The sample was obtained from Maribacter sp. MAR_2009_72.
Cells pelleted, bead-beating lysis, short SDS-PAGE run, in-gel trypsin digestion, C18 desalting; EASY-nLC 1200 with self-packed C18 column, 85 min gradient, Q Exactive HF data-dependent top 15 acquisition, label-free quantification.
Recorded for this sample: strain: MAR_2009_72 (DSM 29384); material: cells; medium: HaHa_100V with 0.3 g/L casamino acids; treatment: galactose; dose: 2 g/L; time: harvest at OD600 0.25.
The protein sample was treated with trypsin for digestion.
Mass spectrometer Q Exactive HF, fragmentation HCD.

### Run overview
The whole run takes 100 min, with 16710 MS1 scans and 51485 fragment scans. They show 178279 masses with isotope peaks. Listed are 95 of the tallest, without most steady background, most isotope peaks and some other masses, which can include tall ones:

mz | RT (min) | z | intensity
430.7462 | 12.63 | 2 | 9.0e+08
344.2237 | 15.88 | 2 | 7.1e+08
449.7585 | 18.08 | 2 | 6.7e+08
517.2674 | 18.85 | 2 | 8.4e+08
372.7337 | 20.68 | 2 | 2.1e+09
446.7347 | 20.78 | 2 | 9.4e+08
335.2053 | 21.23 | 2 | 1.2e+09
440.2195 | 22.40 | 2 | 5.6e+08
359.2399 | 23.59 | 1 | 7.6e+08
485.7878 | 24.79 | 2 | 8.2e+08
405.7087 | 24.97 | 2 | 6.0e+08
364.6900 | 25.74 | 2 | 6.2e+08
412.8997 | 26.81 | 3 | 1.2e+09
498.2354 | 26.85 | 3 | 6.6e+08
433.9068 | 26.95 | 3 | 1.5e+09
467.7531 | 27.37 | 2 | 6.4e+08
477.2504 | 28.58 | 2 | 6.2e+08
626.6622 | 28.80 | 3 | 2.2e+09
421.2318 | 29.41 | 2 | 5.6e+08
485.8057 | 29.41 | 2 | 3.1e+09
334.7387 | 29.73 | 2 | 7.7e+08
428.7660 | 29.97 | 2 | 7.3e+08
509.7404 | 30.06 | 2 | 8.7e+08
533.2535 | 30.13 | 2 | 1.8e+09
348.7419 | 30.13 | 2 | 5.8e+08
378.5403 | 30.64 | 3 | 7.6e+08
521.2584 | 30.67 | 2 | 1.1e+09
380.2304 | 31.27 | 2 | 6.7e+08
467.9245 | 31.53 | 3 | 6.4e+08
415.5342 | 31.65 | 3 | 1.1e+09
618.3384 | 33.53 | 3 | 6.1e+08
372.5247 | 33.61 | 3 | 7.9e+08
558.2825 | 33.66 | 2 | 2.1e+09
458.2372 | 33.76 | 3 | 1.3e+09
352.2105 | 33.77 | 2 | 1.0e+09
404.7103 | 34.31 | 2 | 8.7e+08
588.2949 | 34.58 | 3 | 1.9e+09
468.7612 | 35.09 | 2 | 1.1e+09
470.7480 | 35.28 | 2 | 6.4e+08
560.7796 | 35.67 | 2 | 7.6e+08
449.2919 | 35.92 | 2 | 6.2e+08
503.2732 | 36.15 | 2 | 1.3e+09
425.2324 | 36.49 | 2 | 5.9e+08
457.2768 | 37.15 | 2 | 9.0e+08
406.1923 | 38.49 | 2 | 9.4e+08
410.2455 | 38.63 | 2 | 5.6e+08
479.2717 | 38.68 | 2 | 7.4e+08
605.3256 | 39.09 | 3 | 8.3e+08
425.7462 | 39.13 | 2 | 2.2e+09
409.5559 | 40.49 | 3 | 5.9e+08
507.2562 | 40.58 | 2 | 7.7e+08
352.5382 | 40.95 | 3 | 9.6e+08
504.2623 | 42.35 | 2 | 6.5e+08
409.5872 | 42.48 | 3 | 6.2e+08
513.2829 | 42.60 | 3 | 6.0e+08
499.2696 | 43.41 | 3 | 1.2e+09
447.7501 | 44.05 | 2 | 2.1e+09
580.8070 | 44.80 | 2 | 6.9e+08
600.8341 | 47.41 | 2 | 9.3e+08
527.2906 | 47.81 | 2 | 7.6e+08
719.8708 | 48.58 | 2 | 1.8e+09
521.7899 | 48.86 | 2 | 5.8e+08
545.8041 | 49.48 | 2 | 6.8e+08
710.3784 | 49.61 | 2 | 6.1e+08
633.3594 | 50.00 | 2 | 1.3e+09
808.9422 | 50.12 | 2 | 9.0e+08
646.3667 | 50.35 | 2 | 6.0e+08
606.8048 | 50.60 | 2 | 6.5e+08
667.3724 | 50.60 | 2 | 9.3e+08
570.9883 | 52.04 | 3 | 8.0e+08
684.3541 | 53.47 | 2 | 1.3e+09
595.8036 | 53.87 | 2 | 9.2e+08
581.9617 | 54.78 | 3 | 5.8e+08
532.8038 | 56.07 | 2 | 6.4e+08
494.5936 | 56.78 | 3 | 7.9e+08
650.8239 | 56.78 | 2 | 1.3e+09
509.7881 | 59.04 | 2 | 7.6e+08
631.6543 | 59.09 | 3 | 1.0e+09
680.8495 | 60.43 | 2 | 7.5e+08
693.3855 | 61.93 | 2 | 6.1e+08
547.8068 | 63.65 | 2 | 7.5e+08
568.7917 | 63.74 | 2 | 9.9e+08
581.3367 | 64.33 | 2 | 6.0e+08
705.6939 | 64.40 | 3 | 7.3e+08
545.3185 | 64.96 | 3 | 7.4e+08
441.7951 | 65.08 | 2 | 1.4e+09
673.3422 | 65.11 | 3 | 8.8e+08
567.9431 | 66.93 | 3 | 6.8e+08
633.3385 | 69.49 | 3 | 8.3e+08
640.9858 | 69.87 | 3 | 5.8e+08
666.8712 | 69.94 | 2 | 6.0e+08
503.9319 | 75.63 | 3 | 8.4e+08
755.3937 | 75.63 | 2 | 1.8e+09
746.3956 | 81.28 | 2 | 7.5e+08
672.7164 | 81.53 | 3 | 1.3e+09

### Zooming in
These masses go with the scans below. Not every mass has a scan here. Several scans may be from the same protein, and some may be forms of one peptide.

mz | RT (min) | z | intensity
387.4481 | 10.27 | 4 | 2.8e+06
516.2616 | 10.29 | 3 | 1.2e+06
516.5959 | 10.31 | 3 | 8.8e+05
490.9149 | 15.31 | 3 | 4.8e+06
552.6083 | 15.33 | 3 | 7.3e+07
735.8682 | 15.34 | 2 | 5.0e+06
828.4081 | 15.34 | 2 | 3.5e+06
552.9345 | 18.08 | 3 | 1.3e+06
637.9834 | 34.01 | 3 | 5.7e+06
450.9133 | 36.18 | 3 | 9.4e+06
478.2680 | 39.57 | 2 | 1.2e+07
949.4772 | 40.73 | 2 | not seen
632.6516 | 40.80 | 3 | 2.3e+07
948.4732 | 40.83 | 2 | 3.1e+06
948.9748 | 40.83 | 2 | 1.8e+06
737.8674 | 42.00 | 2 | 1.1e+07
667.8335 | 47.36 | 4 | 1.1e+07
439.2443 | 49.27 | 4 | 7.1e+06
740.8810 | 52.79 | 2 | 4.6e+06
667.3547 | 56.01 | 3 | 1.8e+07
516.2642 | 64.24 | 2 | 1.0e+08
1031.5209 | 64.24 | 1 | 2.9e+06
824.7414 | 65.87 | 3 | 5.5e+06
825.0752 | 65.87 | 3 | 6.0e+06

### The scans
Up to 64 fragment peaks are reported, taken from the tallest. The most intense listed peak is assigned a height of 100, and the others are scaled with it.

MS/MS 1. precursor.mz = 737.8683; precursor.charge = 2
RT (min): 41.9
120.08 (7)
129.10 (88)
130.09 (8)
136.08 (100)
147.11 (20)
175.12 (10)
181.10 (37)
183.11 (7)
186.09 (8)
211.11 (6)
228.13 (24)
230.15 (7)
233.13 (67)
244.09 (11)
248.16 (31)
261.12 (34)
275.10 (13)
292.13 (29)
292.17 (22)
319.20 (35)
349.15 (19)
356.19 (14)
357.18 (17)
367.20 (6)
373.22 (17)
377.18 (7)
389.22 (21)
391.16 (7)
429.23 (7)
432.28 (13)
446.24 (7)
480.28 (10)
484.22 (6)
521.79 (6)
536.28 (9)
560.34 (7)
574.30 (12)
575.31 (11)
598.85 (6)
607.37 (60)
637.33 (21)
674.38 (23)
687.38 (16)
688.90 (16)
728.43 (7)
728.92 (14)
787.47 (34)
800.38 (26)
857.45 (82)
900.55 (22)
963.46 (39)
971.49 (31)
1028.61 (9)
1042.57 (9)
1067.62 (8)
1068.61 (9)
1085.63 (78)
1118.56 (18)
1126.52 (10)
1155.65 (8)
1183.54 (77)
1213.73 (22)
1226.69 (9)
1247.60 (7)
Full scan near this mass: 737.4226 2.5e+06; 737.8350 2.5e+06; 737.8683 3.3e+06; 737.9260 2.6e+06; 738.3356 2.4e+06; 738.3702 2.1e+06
Annotated peaks:
F immonium 120.08
y1 175.12
b2-NH3 211.11
b2 228.13
b3 357.18
y8++ 429.23
y5 575.31
y8 857.45
y9 971.49
y10 1118.56
y11 1247.60
Ranking:
* LNEFNPNASEALR, almost certain, 99%
Looks chimeric with: YQGYYYTYPTR, 2+, precursor 737.84. Ions: b2 292.13, b3 349.15, y3 373.22, y4 536.28, y5 637.33, y7 963.46, y8 1126.52, y9 1183.54

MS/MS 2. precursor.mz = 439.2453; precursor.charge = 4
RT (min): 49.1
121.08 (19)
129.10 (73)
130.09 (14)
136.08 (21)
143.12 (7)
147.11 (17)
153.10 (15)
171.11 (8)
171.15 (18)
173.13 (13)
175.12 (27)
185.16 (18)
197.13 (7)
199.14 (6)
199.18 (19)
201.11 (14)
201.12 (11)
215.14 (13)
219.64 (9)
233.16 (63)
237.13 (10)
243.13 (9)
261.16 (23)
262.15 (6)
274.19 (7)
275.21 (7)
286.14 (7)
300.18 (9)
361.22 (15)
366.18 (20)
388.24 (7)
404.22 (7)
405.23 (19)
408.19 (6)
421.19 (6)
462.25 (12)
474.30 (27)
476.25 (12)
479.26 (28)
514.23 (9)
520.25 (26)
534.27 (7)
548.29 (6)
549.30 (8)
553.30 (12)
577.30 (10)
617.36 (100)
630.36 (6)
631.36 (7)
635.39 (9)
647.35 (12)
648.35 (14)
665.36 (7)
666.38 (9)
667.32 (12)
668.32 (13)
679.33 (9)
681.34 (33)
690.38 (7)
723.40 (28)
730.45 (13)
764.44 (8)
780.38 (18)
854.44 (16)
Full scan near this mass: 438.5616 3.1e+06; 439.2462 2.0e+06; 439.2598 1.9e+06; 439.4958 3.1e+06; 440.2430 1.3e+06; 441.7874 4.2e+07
Annotated peaks:
y1-H2O 129.10
y1-NH3 130.09
Y immonium 136.08
y1 147.11
a2 199.18
y3++ 219.64
y2 275.21
y8++ 476.25
y4 553.30
y5 666.38
y6 723.40
y7 854.44
Ranking:
* IIKVDSFPMGIDYKK, almost certain, 99%
Looks chimeric with: VHELPAFDMVR, 3+, precursor 438.56. Ions: y1 175.12, b2 237.13, y2 274.19, b3 366.18, y3 405.23, b4 479.26, y4 520.25, b6 647.35, y5 667.32

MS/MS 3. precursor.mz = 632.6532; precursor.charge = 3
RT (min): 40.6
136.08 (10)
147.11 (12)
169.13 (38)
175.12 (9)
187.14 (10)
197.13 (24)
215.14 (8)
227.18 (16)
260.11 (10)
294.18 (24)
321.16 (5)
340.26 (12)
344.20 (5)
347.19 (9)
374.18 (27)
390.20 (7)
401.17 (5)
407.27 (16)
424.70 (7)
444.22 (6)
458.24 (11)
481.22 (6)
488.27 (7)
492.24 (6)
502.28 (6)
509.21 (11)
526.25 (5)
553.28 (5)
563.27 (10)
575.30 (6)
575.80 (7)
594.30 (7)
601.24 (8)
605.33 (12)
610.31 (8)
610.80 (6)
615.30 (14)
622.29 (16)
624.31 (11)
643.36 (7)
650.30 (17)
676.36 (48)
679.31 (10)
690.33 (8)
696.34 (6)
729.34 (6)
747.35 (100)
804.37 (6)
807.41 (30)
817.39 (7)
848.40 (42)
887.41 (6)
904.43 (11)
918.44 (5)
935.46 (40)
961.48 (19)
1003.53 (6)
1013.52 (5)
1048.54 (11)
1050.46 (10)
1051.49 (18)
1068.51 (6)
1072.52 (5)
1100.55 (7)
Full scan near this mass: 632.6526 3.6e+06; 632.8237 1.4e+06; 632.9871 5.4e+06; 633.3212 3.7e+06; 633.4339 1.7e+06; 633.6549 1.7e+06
Annotated peaks:
Y immonium 136.08
y1 147.11
IT-CO internal 187.14
IT-H2O internal 197.13
IT internal 215.14
MQ internal 260.11
y3 347.19
y7++ 374.18
PSSE internal 401.17
y8++ 424.70
b4 492.24
y5 563.27
b10++ 575.30
b10++ 13C 575.80
b5 605.33
y6 650.30
b6 676.36
y7-H2O 729.34
y7 747.35
b7 807.41
y8 848.40
b8-NH3 918.44
b8 935.46
y9 961.48
b9 1048.54
y10-NH3 1072.52
Ranking:
* KYAEIAMQITPSSEAEK, almost certain, 99%

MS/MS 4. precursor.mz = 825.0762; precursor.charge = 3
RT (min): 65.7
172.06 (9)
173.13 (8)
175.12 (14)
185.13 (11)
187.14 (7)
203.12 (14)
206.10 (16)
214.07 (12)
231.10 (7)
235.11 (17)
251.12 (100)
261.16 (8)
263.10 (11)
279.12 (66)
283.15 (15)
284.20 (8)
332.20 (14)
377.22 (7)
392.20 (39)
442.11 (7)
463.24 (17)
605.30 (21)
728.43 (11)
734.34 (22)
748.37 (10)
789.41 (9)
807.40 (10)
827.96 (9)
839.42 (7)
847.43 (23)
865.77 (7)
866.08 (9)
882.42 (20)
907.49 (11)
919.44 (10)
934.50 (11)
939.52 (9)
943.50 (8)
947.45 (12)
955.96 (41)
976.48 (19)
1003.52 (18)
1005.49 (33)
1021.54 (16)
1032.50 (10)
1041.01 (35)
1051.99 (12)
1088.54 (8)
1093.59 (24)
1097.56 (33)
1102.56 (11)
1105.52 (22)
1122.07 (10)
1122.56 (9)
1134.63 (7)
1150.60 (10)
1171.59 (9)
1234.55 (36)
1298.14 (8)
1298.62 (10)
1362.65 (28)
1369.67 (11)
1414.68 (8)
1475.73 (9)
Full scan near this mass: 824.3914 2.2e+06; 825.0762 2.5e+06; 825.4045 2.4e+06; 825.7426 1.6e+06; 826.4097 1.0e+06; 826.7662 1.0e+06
Annotated peaks:
y1 175.12
LA internal 185.13
FS internal 235.11
a2 251.12
FL internal 261.16
b2 279.12
LAV internal 284.20
FLA internal 332.20
y3 377.22
b3 392.20
b4 463.24
y5 605.30
y6 734.34
y7 847.43
y15++ 882.42
y16-NH3++ 947.45
y16++ 955.96
y8 976.48
y17++ 1005.49
y18-NH3++ 1032.50
y18++ 1041.01
y19-H2O++ 1088.54
y19++ 1097.56
y9 1105.52
y10 1234.55
y11 1362.65
y12 1475.73
Ranking:
* MFLAVFSNSLKEEELENNTTR selected as M+1, almost certain, 99%

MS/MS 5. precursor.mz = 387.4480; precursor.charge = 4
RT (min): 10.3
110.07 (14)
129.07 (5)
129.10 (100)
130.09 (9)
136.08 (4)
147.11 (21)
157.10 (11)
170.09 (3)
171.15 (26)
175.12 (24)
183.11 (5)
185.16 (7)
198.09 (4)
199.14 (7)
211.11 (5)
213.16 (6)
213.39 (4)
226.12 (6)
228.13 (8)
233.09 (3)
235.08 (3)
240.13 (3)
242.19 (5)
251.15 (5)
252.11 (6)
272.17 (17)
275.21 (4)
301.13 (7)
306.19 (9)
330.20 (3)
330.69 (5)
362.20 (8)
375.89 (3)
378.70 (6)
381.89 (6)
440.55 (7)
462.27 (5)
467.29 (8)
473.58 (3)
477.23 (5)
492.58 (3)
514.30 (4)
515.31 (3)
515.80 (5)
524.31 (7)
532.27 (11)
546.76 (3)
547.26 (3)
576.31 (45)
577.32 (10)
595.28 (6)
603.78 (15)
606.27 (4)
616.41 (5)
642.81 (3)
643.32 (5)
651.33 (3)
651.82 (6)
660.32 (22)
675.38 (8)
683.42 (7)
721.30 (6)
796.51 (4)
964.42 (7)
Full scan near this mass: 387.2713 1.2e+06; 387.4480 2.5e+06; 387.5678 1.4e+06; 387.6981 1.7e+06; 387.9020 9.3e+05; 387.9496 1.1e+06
Annotated peaks:
b2 129.07
y1-H2O 129.10
y1-NH3 130.09
y1 147.11
b3 228.13
y3 362.20
y11+++ 440.55
y12+++ 473.58
y4 477.23
y13+++ 492.58
y9++ 546.76
y9++ 13C 547.26
y10-NH3++ 595.28
y10++ 603.78
y5 606.27
y11-H2O++ 651.33
y11-NH3++ 651.82
y11++ 660.32
y6 721.30
y8 964.42
Ranking:
* AGVLNKDKDEDSQK, almost certain, 99%

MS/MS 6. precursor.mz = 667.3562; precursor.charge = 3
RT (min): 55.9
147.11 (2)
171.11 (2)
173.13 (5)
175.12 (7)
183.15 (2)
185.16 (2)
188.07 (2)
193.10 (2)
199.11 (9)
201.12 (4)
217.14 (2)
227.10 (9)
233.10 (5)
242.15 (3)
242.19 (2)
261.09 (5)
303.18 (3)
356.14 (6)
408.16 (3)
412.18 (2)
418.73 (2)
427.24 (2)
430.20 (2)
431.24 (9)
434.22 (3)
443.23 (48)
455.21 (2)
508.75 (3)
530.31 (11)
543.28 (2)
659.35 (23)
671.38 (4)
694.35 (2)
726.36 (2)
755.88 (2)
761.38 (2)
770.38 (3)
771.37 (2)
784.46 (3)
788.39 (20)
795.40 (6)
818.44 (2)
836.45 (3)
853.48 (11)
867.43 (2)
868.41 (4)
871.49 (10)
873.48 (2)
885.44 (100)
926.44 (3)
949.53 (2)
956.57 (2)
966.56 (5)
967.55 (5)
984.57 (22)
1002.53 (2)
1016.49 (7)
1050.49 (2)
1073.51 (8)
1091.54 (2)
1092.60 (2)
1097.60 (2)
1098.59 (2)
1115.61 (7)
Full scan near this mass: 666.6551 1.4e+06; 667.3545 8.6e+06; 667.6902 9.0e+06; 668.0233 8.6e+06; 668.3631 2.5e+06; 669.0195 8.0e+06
Annotated peaks:
SL-CO internal 173.13
y1 175.12
PE-CO internal 199.11
SL internal 201.12
PE internal 227.10
b2 242.19
y2 303.18
PEE internal 356.14
y3 431.24
y7-H2O++ 434.22
y7++ 443.23
PEEV internal 455.21
y8++ 508.75
y4 530.31
y5 659.35
b6 671.38
y6-H2O 770.38
y6-NH3 771.37
b7 784.46
y6 788.39
b8-H2O 853.48
y7-H2O 867.43
y7-NH3 868.41
b8 871.49
y7 885.44
b9-H2O 966.56
b9-NH3 967.55
b9 984.57
y8 1016.49
b10-H2O 1097.60
b10-NH3 1098.59
b10 1115.61
Ranking:
* LKLDNSLSLMPEEVQQR, almost certain, 99%

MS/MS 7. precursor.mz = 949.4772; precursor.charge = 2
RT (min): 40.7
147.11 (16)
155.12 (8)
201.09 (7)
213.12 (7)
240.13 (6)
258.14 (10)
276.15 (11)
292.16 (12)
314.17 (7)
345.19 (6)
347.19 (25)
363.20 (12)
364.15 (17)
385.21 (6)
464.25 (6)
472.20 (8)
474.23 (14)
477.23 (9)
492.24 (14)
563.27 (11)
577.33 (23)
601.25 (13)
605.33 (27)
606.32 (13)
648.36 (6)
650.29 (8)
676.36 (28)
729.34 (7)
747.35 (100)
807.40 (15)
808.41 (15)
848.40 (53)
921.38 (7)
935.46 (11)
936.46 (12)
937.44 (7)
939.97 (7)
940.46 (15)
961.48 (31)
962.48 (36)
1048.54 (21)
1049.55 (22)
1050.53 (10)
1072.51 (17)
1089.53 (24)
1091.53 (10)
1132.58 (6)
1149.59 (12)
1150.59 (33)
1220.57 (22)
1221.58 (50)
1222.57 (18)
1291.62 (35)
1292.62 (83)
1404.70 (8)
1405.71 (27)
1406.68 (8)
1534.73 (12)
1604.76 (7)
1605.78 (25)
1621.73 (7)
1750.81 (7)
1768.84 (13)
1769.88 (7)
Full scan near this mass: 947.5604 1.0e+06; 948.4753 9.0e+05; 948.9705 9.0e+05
Annotated peaks:
y1 147.11
AE internal 201.09
y2-H2O 258.14
y2 276.15
b2 292.16
AEI internal 314.17
b3-H2O 345.19
y3 347.19
b3 363.20
YAE internal 364.15
AEIA internal 385.21
a4 464.25
PSSEA internal 472.20
b4-H2O 474.23
YAEI internal 477.23
b4 492.24
y5 563.27
a5 577.33
PSSEAE internal 601.25
b5 605.33
y6 650.29
b6 676.36
y7-H2O 729.34
y7 747.35
b7 807.40
b7 13C 808.41
y8 848.40
b8 935.46
b8 13C 936.46
precursor-NH3++ 939.97
y9 961.48
y9 13C 962.48
b9 1048.54
b9 13C 1049.55
y10-NH3 1072.51
y10 1089.53
b10-NH3 1132.58
b10 1149.59
b10 13C 1150.59
y11 1220.57
y11 13C 1221.58
y12 1291.62
y12 13C 1292.62
y13 1404.70
y13 13C 1405.71
y15 1604.76
y16-NH3 1750.81
Ranking:
* KYAEIAMQITPSSEAEK selected as M+2, almost certain, 99%

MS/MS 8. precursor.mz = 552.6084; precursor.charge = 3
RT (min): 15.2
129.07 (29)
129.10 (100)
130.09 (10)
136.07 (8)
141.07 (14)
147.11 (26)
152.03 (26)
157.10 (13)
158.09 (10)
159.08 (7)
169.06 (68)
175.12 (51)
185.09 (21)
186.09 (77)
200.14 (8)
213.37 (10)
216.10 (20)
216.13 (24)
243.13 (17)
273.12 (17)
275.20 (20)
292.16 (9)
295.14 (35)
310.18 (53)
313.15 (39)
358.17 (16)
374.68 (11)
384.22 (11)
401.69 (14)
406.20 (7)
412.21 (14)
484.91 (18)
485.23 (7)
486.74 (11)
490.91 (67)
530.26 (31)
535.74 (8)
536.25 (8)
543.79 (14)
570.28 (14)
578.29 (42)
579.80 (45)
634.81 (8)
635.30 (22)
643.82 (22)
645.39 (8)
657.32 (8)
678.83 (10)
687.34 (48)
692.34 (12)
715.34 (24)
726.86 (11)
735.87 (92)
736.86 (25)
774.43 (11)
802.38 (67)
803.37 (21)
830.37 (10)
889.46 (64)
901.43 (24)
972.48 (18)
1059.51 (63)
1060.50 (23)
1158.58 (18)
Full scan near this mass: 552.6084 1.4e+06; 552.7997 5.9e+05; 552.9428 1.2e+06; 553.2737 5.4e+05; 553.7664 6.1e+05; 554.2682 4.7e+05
Annotated peaks:
SA-H2O internal 141.07
PS-CO internal 157.10
a2 158.09
SA internal 159.08
b2-NH3 169.06
y1 175.12
PS internal 185.09
b2 186.09
SQ internal 216.10
QPS-H2O internal 295.14
QPS internal 313.15
y7++ 358.17
y8++ 401.69
y10++ 486.74
y15+++ 490.91
y11++ 530.26
PSQVSA internal 570.28
y6 578.29
y12++ 579.80
y13-H2O++ 634.81
y13-NH3++ 635.30
y13++ 643.82
y14-NH3++ 678.83
y14++ 687.34
y7 715.34
y15-H2O++ 726.86
y15++ 735.87
y8 802.38
y9 901.43
y10 972.48
y11 1059.51
b11-H2O 1060.50
y12 1158.58
Ranking:
* GQPSQVSAVSHGSATSR, more likely than not, 70%
* GQPSQVSAVSHGSSTAR, less likely, 20%
Another sequence also explains some of the peaks.

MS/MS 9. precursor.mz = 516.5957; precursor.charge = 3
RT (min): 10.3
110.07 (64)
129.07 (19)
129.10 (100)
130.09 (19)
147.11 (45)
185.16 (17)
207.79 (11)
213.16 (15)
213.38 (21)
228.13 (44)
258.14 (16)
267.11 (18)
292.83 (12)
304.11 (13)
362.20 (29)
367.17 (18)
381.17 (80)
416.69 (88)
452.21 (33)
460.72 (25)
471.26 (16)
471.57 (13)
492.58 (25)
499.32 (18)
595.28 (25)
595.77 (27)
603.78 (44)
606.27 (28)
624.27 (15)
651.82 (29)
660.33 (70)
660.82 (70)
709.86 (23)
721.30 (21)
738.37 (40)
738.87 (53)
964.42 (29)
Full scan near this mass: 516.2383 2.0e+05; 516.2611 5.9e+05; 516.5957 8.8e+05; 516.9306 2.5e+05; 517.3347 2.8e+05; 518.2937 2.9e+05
Annotated peaks:
b2 129.07
y1-H2O 129.10
y1-NH3 130.09
y1 147.11
VL-CO internal 185.16
VL internal 213.16
b3 228.13
y2-NH3 258.14
y3 362.20
y7-NH3++ 416.69
b9++ 471.26
y13+++ 492.58
y10-NH3++ 595.28
y10++ 603.78
y5 606.27
y11-NH3++ 651.82
y11++ 660.33
y11++ 13C 660.82
y12++ 709.86
y6 721.30
y13++ 738.37
y13++ 13C 738.87
y8 964.42
Ranking:
* AGVLNKDKDEDSQK selected as M+1, almost certain, 99%

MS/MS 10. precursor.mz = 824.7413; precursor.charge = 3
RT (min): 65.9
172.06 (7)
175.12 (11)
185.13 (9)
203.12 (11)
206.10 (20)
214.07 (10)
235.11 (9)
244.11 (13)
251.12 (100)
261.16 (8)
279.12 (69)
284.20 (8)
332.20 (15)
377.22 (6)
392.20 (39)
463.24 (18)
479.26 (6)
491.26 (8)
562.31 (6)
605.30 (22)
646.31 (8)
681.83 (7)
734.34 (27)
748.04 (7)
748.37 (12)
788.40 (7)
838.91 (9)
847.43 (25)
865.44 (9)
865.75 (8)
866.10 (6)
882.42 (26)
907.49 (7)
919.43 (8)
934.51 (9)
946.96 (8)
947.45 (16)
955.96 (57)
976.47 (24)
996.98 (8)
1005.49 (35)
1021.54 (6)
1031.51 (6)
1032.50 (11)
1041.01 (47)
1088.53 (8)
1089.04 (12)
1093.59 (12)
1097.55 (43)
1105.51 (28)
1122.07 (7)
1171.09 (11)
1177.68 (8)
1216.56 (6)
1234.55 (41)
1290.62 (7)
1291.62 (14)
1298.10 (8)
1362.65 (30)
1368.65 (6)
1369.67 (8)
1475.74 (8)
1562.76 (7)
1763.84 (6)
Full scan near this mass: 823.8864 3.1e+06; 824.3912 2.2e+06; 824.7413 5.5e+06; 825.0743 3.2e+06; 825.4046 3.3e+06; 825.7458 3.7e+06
Annotated peaks:
y1 175.12
LA internal 185.13
FS internal 235.11
a2 251.12
FL internal 261.16
b2 279.12
LAV internal 284.20
FLA internal 332.20
y3 377.22
b3 392.20
b4 463.24
y4 491.26
b5 562.31
y5 605.30
y11++ 681.83
y6 734.34
y14++ 838.91
y7 847.43
y15++ 882.42
y16-H2O++ 946.96
y16-NH3++ 947.45
y16++ 955.96
y8 976.47
y17-NH3++ 996.98
y17++ 1005.49
y18-NH3++ 1032.50
y18++ 1041.01
y19-NH3++ 1089.04
y19++ 1097.55
y9 1105.51
y20++ 1171.09
y10 1234.55
y11 1362.65
y12 1475.74
y13 1562.76
y15 1763.84
Ranking:
* MFLAVFSNSLKEEELENNTTR, almost certain, 99%

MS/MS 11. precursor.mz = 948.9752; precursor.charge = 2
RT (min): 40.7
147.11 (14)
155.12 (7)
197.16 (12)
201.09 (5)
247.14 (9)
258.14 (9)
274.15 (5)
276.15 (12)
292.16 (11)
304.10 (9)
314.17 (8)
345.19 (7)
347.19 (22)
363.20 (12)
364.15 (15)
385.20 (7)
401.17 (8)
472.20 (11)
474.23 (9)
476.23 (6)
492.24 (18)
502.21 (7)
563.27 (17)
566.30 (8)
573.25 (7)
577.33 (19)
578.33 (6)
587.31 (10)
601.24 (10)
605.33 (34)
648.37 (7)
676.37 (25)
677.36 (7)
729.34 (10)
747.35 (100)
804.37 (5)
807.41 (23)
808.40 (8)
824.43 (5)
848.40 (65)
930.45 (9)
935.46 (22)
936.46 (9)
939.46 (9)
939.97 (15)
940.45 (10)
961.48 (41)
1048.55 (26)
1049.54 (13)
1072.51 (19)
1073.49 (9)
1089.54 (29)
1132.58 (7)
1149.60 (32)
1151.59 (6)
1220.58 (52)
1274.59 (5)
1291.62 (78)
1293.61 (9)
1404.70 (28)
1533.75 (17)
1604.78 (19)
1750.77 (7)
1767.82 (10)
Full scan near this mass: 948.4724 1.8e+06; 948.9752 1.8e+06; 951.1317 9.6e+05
Annotated peaks:
y1 147.11
AE internal 201.09
y2-H2O 258.14
b2-H2O 274.15
y2 276.15
b2 292.16
b3-H2O 345.19
y3 347.19
b3 363.20
YAE internal 364.15
PSSE internal 401.17
b4-H2O 474.23
y4 476.23
b4 492.24
y5 563.27
b10-H2O++ 566.30
a5 577.33
b5-H2O 587.31
b5 605.33
a6 648.37
b6 676.37
y7-H2O 729.34
y7 747.35
b7 807.41
y8 848.40
b8 935.46
precursor-H2O++ 939.46
precursor-NH3++ 939.97
y9 961.48
b9 1048.55
y10-NH3 1072.51
y10 1089.54
b10-NH3 1132.58
b10 1149.60
y11 1220.58
y12-NH3 1274.59
y12 1291.62
y13 1404.70
y14 1533.75
y15 1604.78
y16 1767.82
Ranking:
* KYAEIAMQITPSSEAEK selected as M+1, almost certain, 99%

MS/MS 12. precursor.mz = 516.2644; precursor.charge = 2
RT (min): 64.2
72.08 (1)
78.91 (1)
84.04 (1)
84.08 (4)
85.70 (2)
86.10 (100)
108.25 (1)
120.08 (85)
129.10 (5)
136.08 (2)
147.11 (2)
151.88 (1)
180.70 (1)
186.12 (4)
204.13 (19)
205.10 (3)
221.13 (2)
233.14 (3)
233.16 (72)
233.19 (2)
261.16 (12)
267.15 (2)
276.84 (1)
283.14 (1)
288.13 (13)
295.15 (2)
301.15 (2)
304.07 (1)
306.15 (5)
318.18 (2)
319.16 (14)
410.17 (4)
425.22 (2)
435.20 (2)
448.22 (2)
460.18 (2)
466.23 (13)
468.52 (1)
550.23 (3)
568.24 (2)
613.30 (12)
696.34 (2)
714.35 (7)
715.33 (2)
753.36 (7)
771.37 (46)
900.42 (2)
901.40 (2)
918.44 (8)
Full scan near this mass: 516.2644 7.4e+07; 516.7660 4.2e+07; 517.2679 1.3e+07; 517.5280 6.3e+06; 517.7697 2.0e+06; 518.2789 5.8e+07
Annotated peaks:
K-NH3 immonium 84.08
L/I immonium 86.10
F immonium 120.08
y1-H2O 129.10
y1 147.11
y2-H2O 186.12
y2 204.13
FG internal 205.10
a2 233.16
b2 261.16
FGT-H2O internal 288.13
y3-H2O 301.15
FGT internal 306.15
b3 318.18
y3 319.16
FFD internal 410.17
y4-H2O 448.22
y4 466.23
y5 613.30
y6-H2O 696.34
y6 714.35
y7-H2O 753.36
y7 771.37
y8-H2O 900.42
y8-NH3 901.40
y8 918.44
Ranking:
* LFGTFFDGK, almost certain, 99%
Source protein: TldD protein (SAMN05192540_3636, A0A1H4U1K2, Maribacter dokdonensis)

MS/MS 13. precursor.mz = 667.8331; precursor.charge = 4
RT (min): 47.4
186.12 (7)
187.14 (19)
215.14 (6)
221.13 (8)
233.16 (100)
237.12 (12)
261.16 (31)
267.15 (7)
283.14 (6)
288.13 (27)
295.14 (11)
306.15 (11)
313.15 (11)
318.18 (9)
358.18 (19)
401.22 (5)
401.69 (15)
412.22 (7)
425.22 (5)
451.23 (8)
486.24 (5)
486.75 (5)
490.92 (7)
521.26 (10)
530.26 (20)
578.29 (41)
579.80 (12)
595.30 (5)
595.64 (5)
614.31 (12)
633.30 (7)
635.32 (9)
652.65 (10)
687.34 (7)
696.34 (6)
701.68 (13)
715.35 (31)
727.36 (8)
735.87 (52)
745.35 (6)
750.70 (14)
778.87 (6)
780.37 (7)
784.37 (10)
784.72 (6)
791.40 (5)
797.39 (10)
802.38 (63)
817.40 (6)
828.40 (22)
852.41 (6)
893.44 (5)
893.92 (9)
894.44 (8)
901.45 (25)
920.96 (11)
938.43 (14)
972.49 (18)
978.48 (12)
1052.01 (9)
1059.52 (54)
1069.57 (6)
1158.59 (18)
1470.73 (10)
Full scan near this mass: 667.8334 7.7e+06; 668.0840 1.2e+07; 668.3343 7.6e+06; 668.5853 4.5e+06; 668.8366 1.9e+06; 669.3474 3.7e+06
Annotated peaks:
GK internal 186.12
a2 233.16
b2 261.16
GQP internal 283.14
FGT-H2O internal 288.13
QPS-H2O internal 295.14
FGT internal 306.15
QPS internal 313.15
b3 318.18
y7++ 358.18
b4-H2O 401.22
y8++ 401.69
PSQV internal 412.22
y9++ 451.23
y10++ 486.75
y15+++ 490.92
y5 521.26
y11++ 530.26
y6 578.29
y12++ 579.80
y18+++ 595.30
y19+++ 614.31
y13-NH3++ 635.32
y20+++ 652.65
y14++ 687.34
y21+++ 701.68
y7 715.35
y15++ 735.87
y22+++ 750.70
y23+++ 784.37
y8 802.38
y25+++ 852.41
y9 901.45
y19++ 920.96
y10 972.49
y20++ 978.48
y21++ 1052.01
y11 1059.52
y12 1158.59
y15 1470.73
Ranking:
* LFGTFFDGKGQPSQVSAVSHGSSTAR, almost certain, 99%
Source protein: TldD protein (SAMN05192540_3636, A0A1H4U1K2, Maribacter dokdonensis)

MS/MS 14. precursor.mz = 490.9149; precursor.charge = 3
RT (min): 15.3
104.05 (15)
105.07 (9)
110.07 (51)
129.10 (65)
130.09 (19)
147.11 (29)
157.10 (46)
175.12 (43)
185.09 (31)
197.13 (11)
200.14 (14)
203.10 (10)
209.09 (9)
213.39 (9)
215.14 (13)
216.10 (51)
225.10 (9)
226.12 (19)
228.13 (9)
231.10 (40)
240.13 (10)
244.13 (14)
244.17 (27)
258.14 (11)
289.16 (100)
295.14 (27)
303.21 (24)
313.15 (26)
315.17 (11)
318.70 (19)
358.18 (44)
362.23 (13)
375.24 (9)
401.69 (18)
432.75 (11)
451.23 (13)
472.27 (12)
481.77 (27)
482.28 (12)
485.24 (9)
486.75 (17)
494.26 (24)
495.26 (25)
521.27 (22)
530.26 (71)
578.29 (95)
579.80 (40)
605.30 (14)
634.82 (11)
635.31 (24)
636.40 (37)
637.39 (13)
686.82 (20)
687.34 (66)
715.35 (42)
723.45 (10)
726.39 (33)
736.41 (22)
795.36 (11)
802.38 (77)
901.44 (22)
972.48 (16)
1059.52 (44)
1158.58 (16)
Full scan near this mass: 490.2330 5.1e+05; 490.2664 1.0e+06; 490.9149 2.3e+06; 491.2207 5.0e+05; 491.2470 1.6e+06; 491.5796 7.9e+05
Against scan 13, the neutral mass is about 1197.58 Da lighter. Shared peaks include that scan's y9++, y10, y10++, y11, y11++, y12, y12++ and y14++.
Annotated peaks:
H immonium 110.07
a2 157.10
y1 175.12
b2 185.09
QV-CO internal 200.14
SQ internal 216.10
SH internal 225.10
QV internal 228.13
VSA-H2O internal 240.13
VSA internal 258.14
b3-H2O 295.14
b3 313.15
SQV internal 315.17
y7++ 358.18
y8++ 401.69
y9++ 451.23
precursor-NH3+++ 485.24
y10++ 486.75
y5 521.27
y11++ 530.26
y6 578.29
y12++ 579.80
y13-H2O++ 634.82
y13-NH3++ 635.31
y14++ 687.34
y7 715.35
y8 802.38
y9 901.44
y10 972.48
y11 1059.52
y12 1158.58
Ranking:
* PSQVSAVSHGSSTAR, almost certain, 99%
Source protein: TldD protein (SAMN05192540_3636, A0A1H4U1K2, Maribacter dokdonensis)

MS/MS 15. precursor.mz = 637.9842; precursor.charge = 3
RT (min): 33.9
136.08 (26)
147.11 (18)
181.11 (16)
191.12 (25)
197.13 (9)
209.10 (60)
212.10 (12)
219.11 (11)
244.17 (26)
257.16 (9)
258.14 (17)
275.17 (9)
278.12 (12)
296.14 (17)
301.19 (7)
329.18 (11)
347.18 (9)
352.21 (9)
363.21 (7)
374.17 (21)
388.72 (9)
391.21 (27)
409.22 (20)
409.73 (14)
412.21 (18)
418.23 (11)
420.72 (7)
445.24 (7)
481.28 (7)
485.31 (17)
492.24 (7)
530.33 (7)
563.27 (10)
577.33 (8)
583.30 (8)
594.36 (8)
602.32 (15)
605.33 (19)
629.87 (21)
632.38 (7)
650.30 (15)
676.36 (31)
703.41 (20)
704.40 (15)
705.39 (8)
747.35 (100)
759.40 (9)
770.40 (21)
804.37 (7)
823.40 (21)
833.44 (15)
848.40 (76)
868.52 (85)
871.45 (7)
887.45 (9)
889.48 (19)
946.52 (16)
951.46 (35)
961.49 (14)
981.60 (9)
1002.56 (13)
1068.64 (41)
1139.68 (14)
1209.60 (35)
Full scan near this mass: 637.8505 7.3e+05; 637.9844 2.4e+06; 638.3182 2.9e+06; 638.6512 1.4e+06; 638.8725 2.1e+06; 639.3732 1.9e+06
Against scan 3, the neutral mass is about 15.99 Da heavier. The peaks in common include scan 3's b6, y1, y5, y6, y7, y7++, y8 and y9. Shifted by that mass, divided by the ion's charge: that scan's b7 to 823.40, b8 to 951.46, b10++ to 583.30.
Annotated peaks:
Y immonium 136.08
y1 147.11
y2-H2O 258.14
y3-H2O 329.18
b3 363.21
y7++ 374.17
b7++ 412.21
b4 492.24
y5 563.27
b10++ 583.30
b5 605.33
y6 650.30
b6 676.36
y7 747.35
b7-CH4SO 759.40
b7 823.40
y8 848.40
b8 951.46
y9 961.49
Ranking:
* KYAEIAM(ox)QITPSSEAEK, almost certain, 99%
Looks chimeric with: HASIPAGIAALQK, 2+, precursor 638.87. Ions: b2 209.10, y2 275.17, b3 296.14, b4 409.22, y5 530.33, y9 868.52, y10 981.60, y11 1068.64, y12 1139.68

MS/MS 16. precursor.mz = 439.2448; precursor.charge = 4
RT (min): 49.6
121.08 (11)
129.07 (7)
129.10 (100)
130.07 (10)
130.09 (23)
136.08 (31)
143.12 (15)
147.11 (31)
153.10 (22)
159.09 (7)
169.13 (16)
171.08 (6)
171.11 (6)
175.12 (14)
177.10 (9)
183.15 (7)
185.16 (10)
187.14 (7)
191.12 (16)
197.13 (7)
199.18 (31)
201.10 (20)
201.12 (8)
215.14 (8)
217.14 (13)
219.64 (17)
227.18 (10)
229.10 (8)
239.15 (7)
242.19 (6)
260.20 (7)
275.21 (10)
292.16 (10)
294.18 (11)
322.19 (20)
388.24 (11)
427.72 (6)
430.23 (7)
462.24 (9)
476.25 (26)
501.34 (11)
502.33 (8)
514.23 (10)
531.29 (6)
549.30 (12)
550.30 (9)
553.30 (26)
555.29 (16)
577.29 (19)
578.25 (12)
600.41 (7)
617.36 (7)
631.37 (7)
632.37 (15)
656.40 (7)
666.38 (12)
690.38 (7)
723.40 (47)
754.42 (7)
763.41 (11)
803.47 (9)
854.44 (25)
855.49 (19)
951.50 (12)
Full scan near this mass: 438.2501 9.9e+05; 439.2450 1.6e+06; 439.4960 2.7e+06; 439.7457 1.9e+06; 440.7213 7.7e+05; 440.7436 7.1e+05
The same precursor as scan 2. Recurring here: that scan's y1, y2, y3++, y4, y5, y6, y7 and y8++.
Annotated peaks:
y1-H2O 129.10
y1-NH3 130.09
Y immonium 136.08
y1 147.11
b3-H2O++ 169.13
a2 199.18
y3++ 219.64
b2 227.18
y2 275.21
y7++ 427.72
KVDS internal 430.23
y8++ 476.25
PMGID internal 514.23
y4 553.30
b6 656.40
y5 666.38
y6 723.40
b7 803.47
y7 854.44
y8 951.50
Ranking:
* IIKVDSFPMGIDYKK, almost certain, 99%

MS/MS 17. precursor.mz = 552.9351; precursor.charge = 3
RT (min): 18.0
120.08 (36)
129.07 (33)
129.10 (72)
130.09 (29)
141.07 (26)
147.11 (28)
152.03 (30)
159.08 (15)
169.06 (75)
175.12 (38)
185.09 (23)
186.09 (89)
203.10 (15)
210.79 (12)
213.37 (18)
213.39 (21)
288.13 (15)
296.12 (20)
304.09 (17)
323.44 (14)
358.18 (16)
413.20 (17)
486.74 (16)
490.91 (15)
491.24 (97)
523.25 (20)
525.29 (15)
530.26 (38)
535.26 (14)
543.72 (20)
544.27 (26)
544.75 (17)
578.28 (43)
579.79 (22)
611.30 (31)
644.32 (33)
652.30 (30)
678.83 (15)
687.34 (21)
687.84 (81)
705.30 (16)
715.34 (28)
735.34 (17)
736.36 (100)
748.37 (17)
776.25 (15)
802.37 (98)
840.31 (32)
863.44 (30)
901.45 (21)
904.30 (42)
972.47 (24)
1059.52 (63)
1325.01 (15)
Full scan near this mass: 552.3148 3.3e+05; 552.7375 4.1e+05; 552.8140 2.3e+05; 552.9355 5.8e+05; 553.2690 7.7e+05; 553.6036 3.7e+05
Compared with scan 14, this peptide measures about 186.06 Da heavier. The peaks in common include that scan's y7++, y8, y9, y10, y10++, y11, y11++ and y12++.
Annotated peaks:
SA-H2O internal 141.07
SA internal 159.08
b2-NH3 169.06
y1 175.12
PS internal 185.09
b2 186.09
y7++ 358.18
y10++ 486.74
y15+++ 491.24
y11++ 530.26
y6 578.28
y12++ 579.79
y13++ 644.32
y14-H2O++ 678.83
y14++ 687.84
y7 715.34
y15++ 736.36
y8 802.37
y9 901.45
y10 972.47
y11 1059.52
Ranking:
* GQPSQ(deam)VSAVSHGSSTAR, almost certain, 98%
Source protein: TldD protein (SAMN05192540_3636, A0A1H4U1K2, Maribacter dokdonensis)

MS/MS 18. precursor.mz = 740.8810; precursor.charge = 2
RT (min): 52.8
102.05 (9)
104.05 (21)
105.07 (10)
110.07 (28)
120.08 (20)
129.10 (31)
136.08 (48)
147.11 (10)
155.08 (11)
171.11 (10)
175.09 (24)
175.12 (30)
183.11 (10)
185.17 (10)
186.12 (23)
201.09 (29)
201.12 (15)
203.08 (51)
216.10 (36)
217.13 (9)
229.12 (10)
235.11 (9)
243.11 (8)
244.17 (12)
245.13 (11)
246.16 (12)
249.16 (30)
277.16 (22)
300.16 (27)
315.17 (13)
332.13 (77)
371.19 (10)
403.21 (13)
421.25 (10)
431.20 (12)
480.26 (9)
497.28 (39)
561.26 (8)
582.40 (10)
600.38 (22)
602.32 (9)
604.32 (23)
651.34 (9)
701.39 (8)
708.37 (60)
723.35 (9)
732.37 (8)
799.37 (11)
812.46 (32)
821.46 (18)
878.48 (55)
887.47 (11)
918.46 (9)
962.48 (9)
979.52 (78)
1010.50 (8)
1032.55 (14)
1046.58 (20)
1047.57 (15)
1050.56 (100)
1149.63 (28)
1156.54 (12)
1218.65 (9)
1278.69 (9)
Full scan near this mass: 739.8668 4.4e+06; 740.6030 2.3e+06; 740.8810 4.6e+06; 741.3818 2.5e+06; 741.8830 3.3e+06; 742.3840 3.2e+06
Annotated peaks:
E immonium 102.05
M immonium 104.05
F immonium 120.08
VA internal 171.11
a2 175.09
y1 175.12
AE internal 201.09
EV-CO internal 201.12
b2 203.08
EV internal 229.12
AEV internal 300.16
b3 332.13
AEVA internal 371.19
y3 421.25
b4 431.20
y5 651.34
y6 708.37
precursor-NH3++ 732.37
y7 821.46
y8 878.48
y9-NH3 962.48
y9 979.52
y10-H2O 1032.55
y10 1050.56
y11 1149.63
y12 1278.69
Ranking:
* MAEVATGIGTEFVR, highly likely, 90%

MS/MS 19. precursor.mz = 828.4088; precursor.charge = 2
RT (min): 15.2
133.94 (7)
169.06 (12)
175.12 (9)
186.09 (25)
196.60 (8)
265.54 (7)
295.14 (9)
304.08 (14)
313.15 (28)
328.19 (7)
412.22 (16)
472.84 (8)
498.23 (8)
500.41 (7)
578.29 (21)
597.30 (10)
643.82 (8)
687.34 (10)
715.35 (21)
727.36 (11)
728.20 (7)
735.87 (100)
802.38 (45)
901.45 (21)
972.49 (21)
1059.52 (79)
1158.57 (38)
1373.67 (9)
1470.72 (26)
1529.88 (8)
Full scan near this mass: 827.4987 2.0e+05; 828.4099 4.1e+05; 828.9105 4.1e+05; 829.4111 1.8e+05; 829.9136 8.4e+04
Annotated peaks:
b2-NH3 169.06
y1 175.12
b2 186.09
QPS-H2O internal 295.14
QPS internal 313.15
PSQV internal 412.22
b5 498.23
y6 578.29
b6 597.30
y13++ 643.82
y14++ 687.34
y7 715.35
y15-NH3++ 727.36
y15++ 735.87
y8 802.38
y9 901.45
y10 972.49
y11 1059.52
y12 1158.57
y14 1373.67
y15 1470.72
Ranking:
* GQPSQVSAVSHGSATSR, more likely than not, 75%
* GQPSQVSAVSHGSSTAR, less likely, 15%
Another sequence also explains some of the peaks.

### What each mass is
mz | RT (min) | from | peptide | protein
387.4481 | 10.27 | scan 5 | AGVLNKDKDEDSQK | -
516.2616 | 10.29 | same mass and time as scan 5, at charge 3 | AGVLNKDKDEDSQK | -
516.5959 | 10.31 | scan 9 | AGVLNKDKDEDSQK selected as M+1 | -
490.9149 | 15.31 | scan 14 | PSQVSAVSHGSSTAR | TldD protein (A0A1H4U1K2)
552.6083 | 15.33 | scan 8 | GQPSQVSAVSHGSATSR (uncertain) | -
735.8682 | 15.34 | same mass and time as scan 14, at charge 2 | PSQVSAVSHGSSTAR | TldD protein (A0A1H4U1K2)
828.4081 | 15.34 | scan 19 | GQPSQVSAVSHGSATSR (uncertain) | -
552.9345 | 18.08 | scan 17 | GQPSQ(deam)VSAVSHGSSTAR | TldD protein (A0A1H4U1K2)
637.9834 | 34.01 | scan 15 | KYAEIAM(ox)QITPSSEAEK | -
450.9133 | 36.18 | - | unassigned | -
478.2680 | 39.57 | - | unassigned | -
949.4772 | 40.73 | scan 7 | KYAEIAMQITPSSEAEK selected as M+2 | -
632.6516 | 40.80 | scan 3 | KYAEIAMQITPSSEAEK | -
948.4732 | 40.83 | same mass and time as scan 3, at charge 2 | KYAEIAMQITPSSEAEK | -
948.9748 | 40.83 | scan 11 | KYAEIAMQITPSSEAEK selected as M+1 | -
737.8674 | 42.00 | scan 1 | LNEFNPNASEALR | -
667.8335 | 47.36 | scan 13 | LFGTFFDGKGQPSQVSAVSHGSSTAR | TldD protein (A0A1H4U1K2)
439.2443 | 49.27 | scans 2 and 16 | IIKVDSFPMGIDYKK | -
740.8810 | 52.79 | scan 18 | MAEVATGIGTEFVR | -
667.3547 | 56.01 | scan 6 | LKLDNSLSLMPEEVQQR | -
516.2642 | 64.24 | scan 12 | LFGTFFDGK | TldD protein (A0A1H4U1K2)
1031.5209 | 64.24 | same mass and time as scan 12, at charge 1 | LFGTFFDGK | TldD protein (A0A1H4U1K2)
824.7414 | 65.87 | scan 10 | MFLAVFSNSLKEEELENNTTR | -
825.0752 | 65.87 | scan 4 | MFLAVFSNSLKEEELENNTTR selected as M+1 | -

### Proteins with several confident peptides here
- Scans 12, 13, 14 and 17: 4 peptides of TldD protein (SAMN05192540_3636, A0A1H4U1K2, Maribacter dokdonensis). These scans cover residues 508-533 of its 546 residues.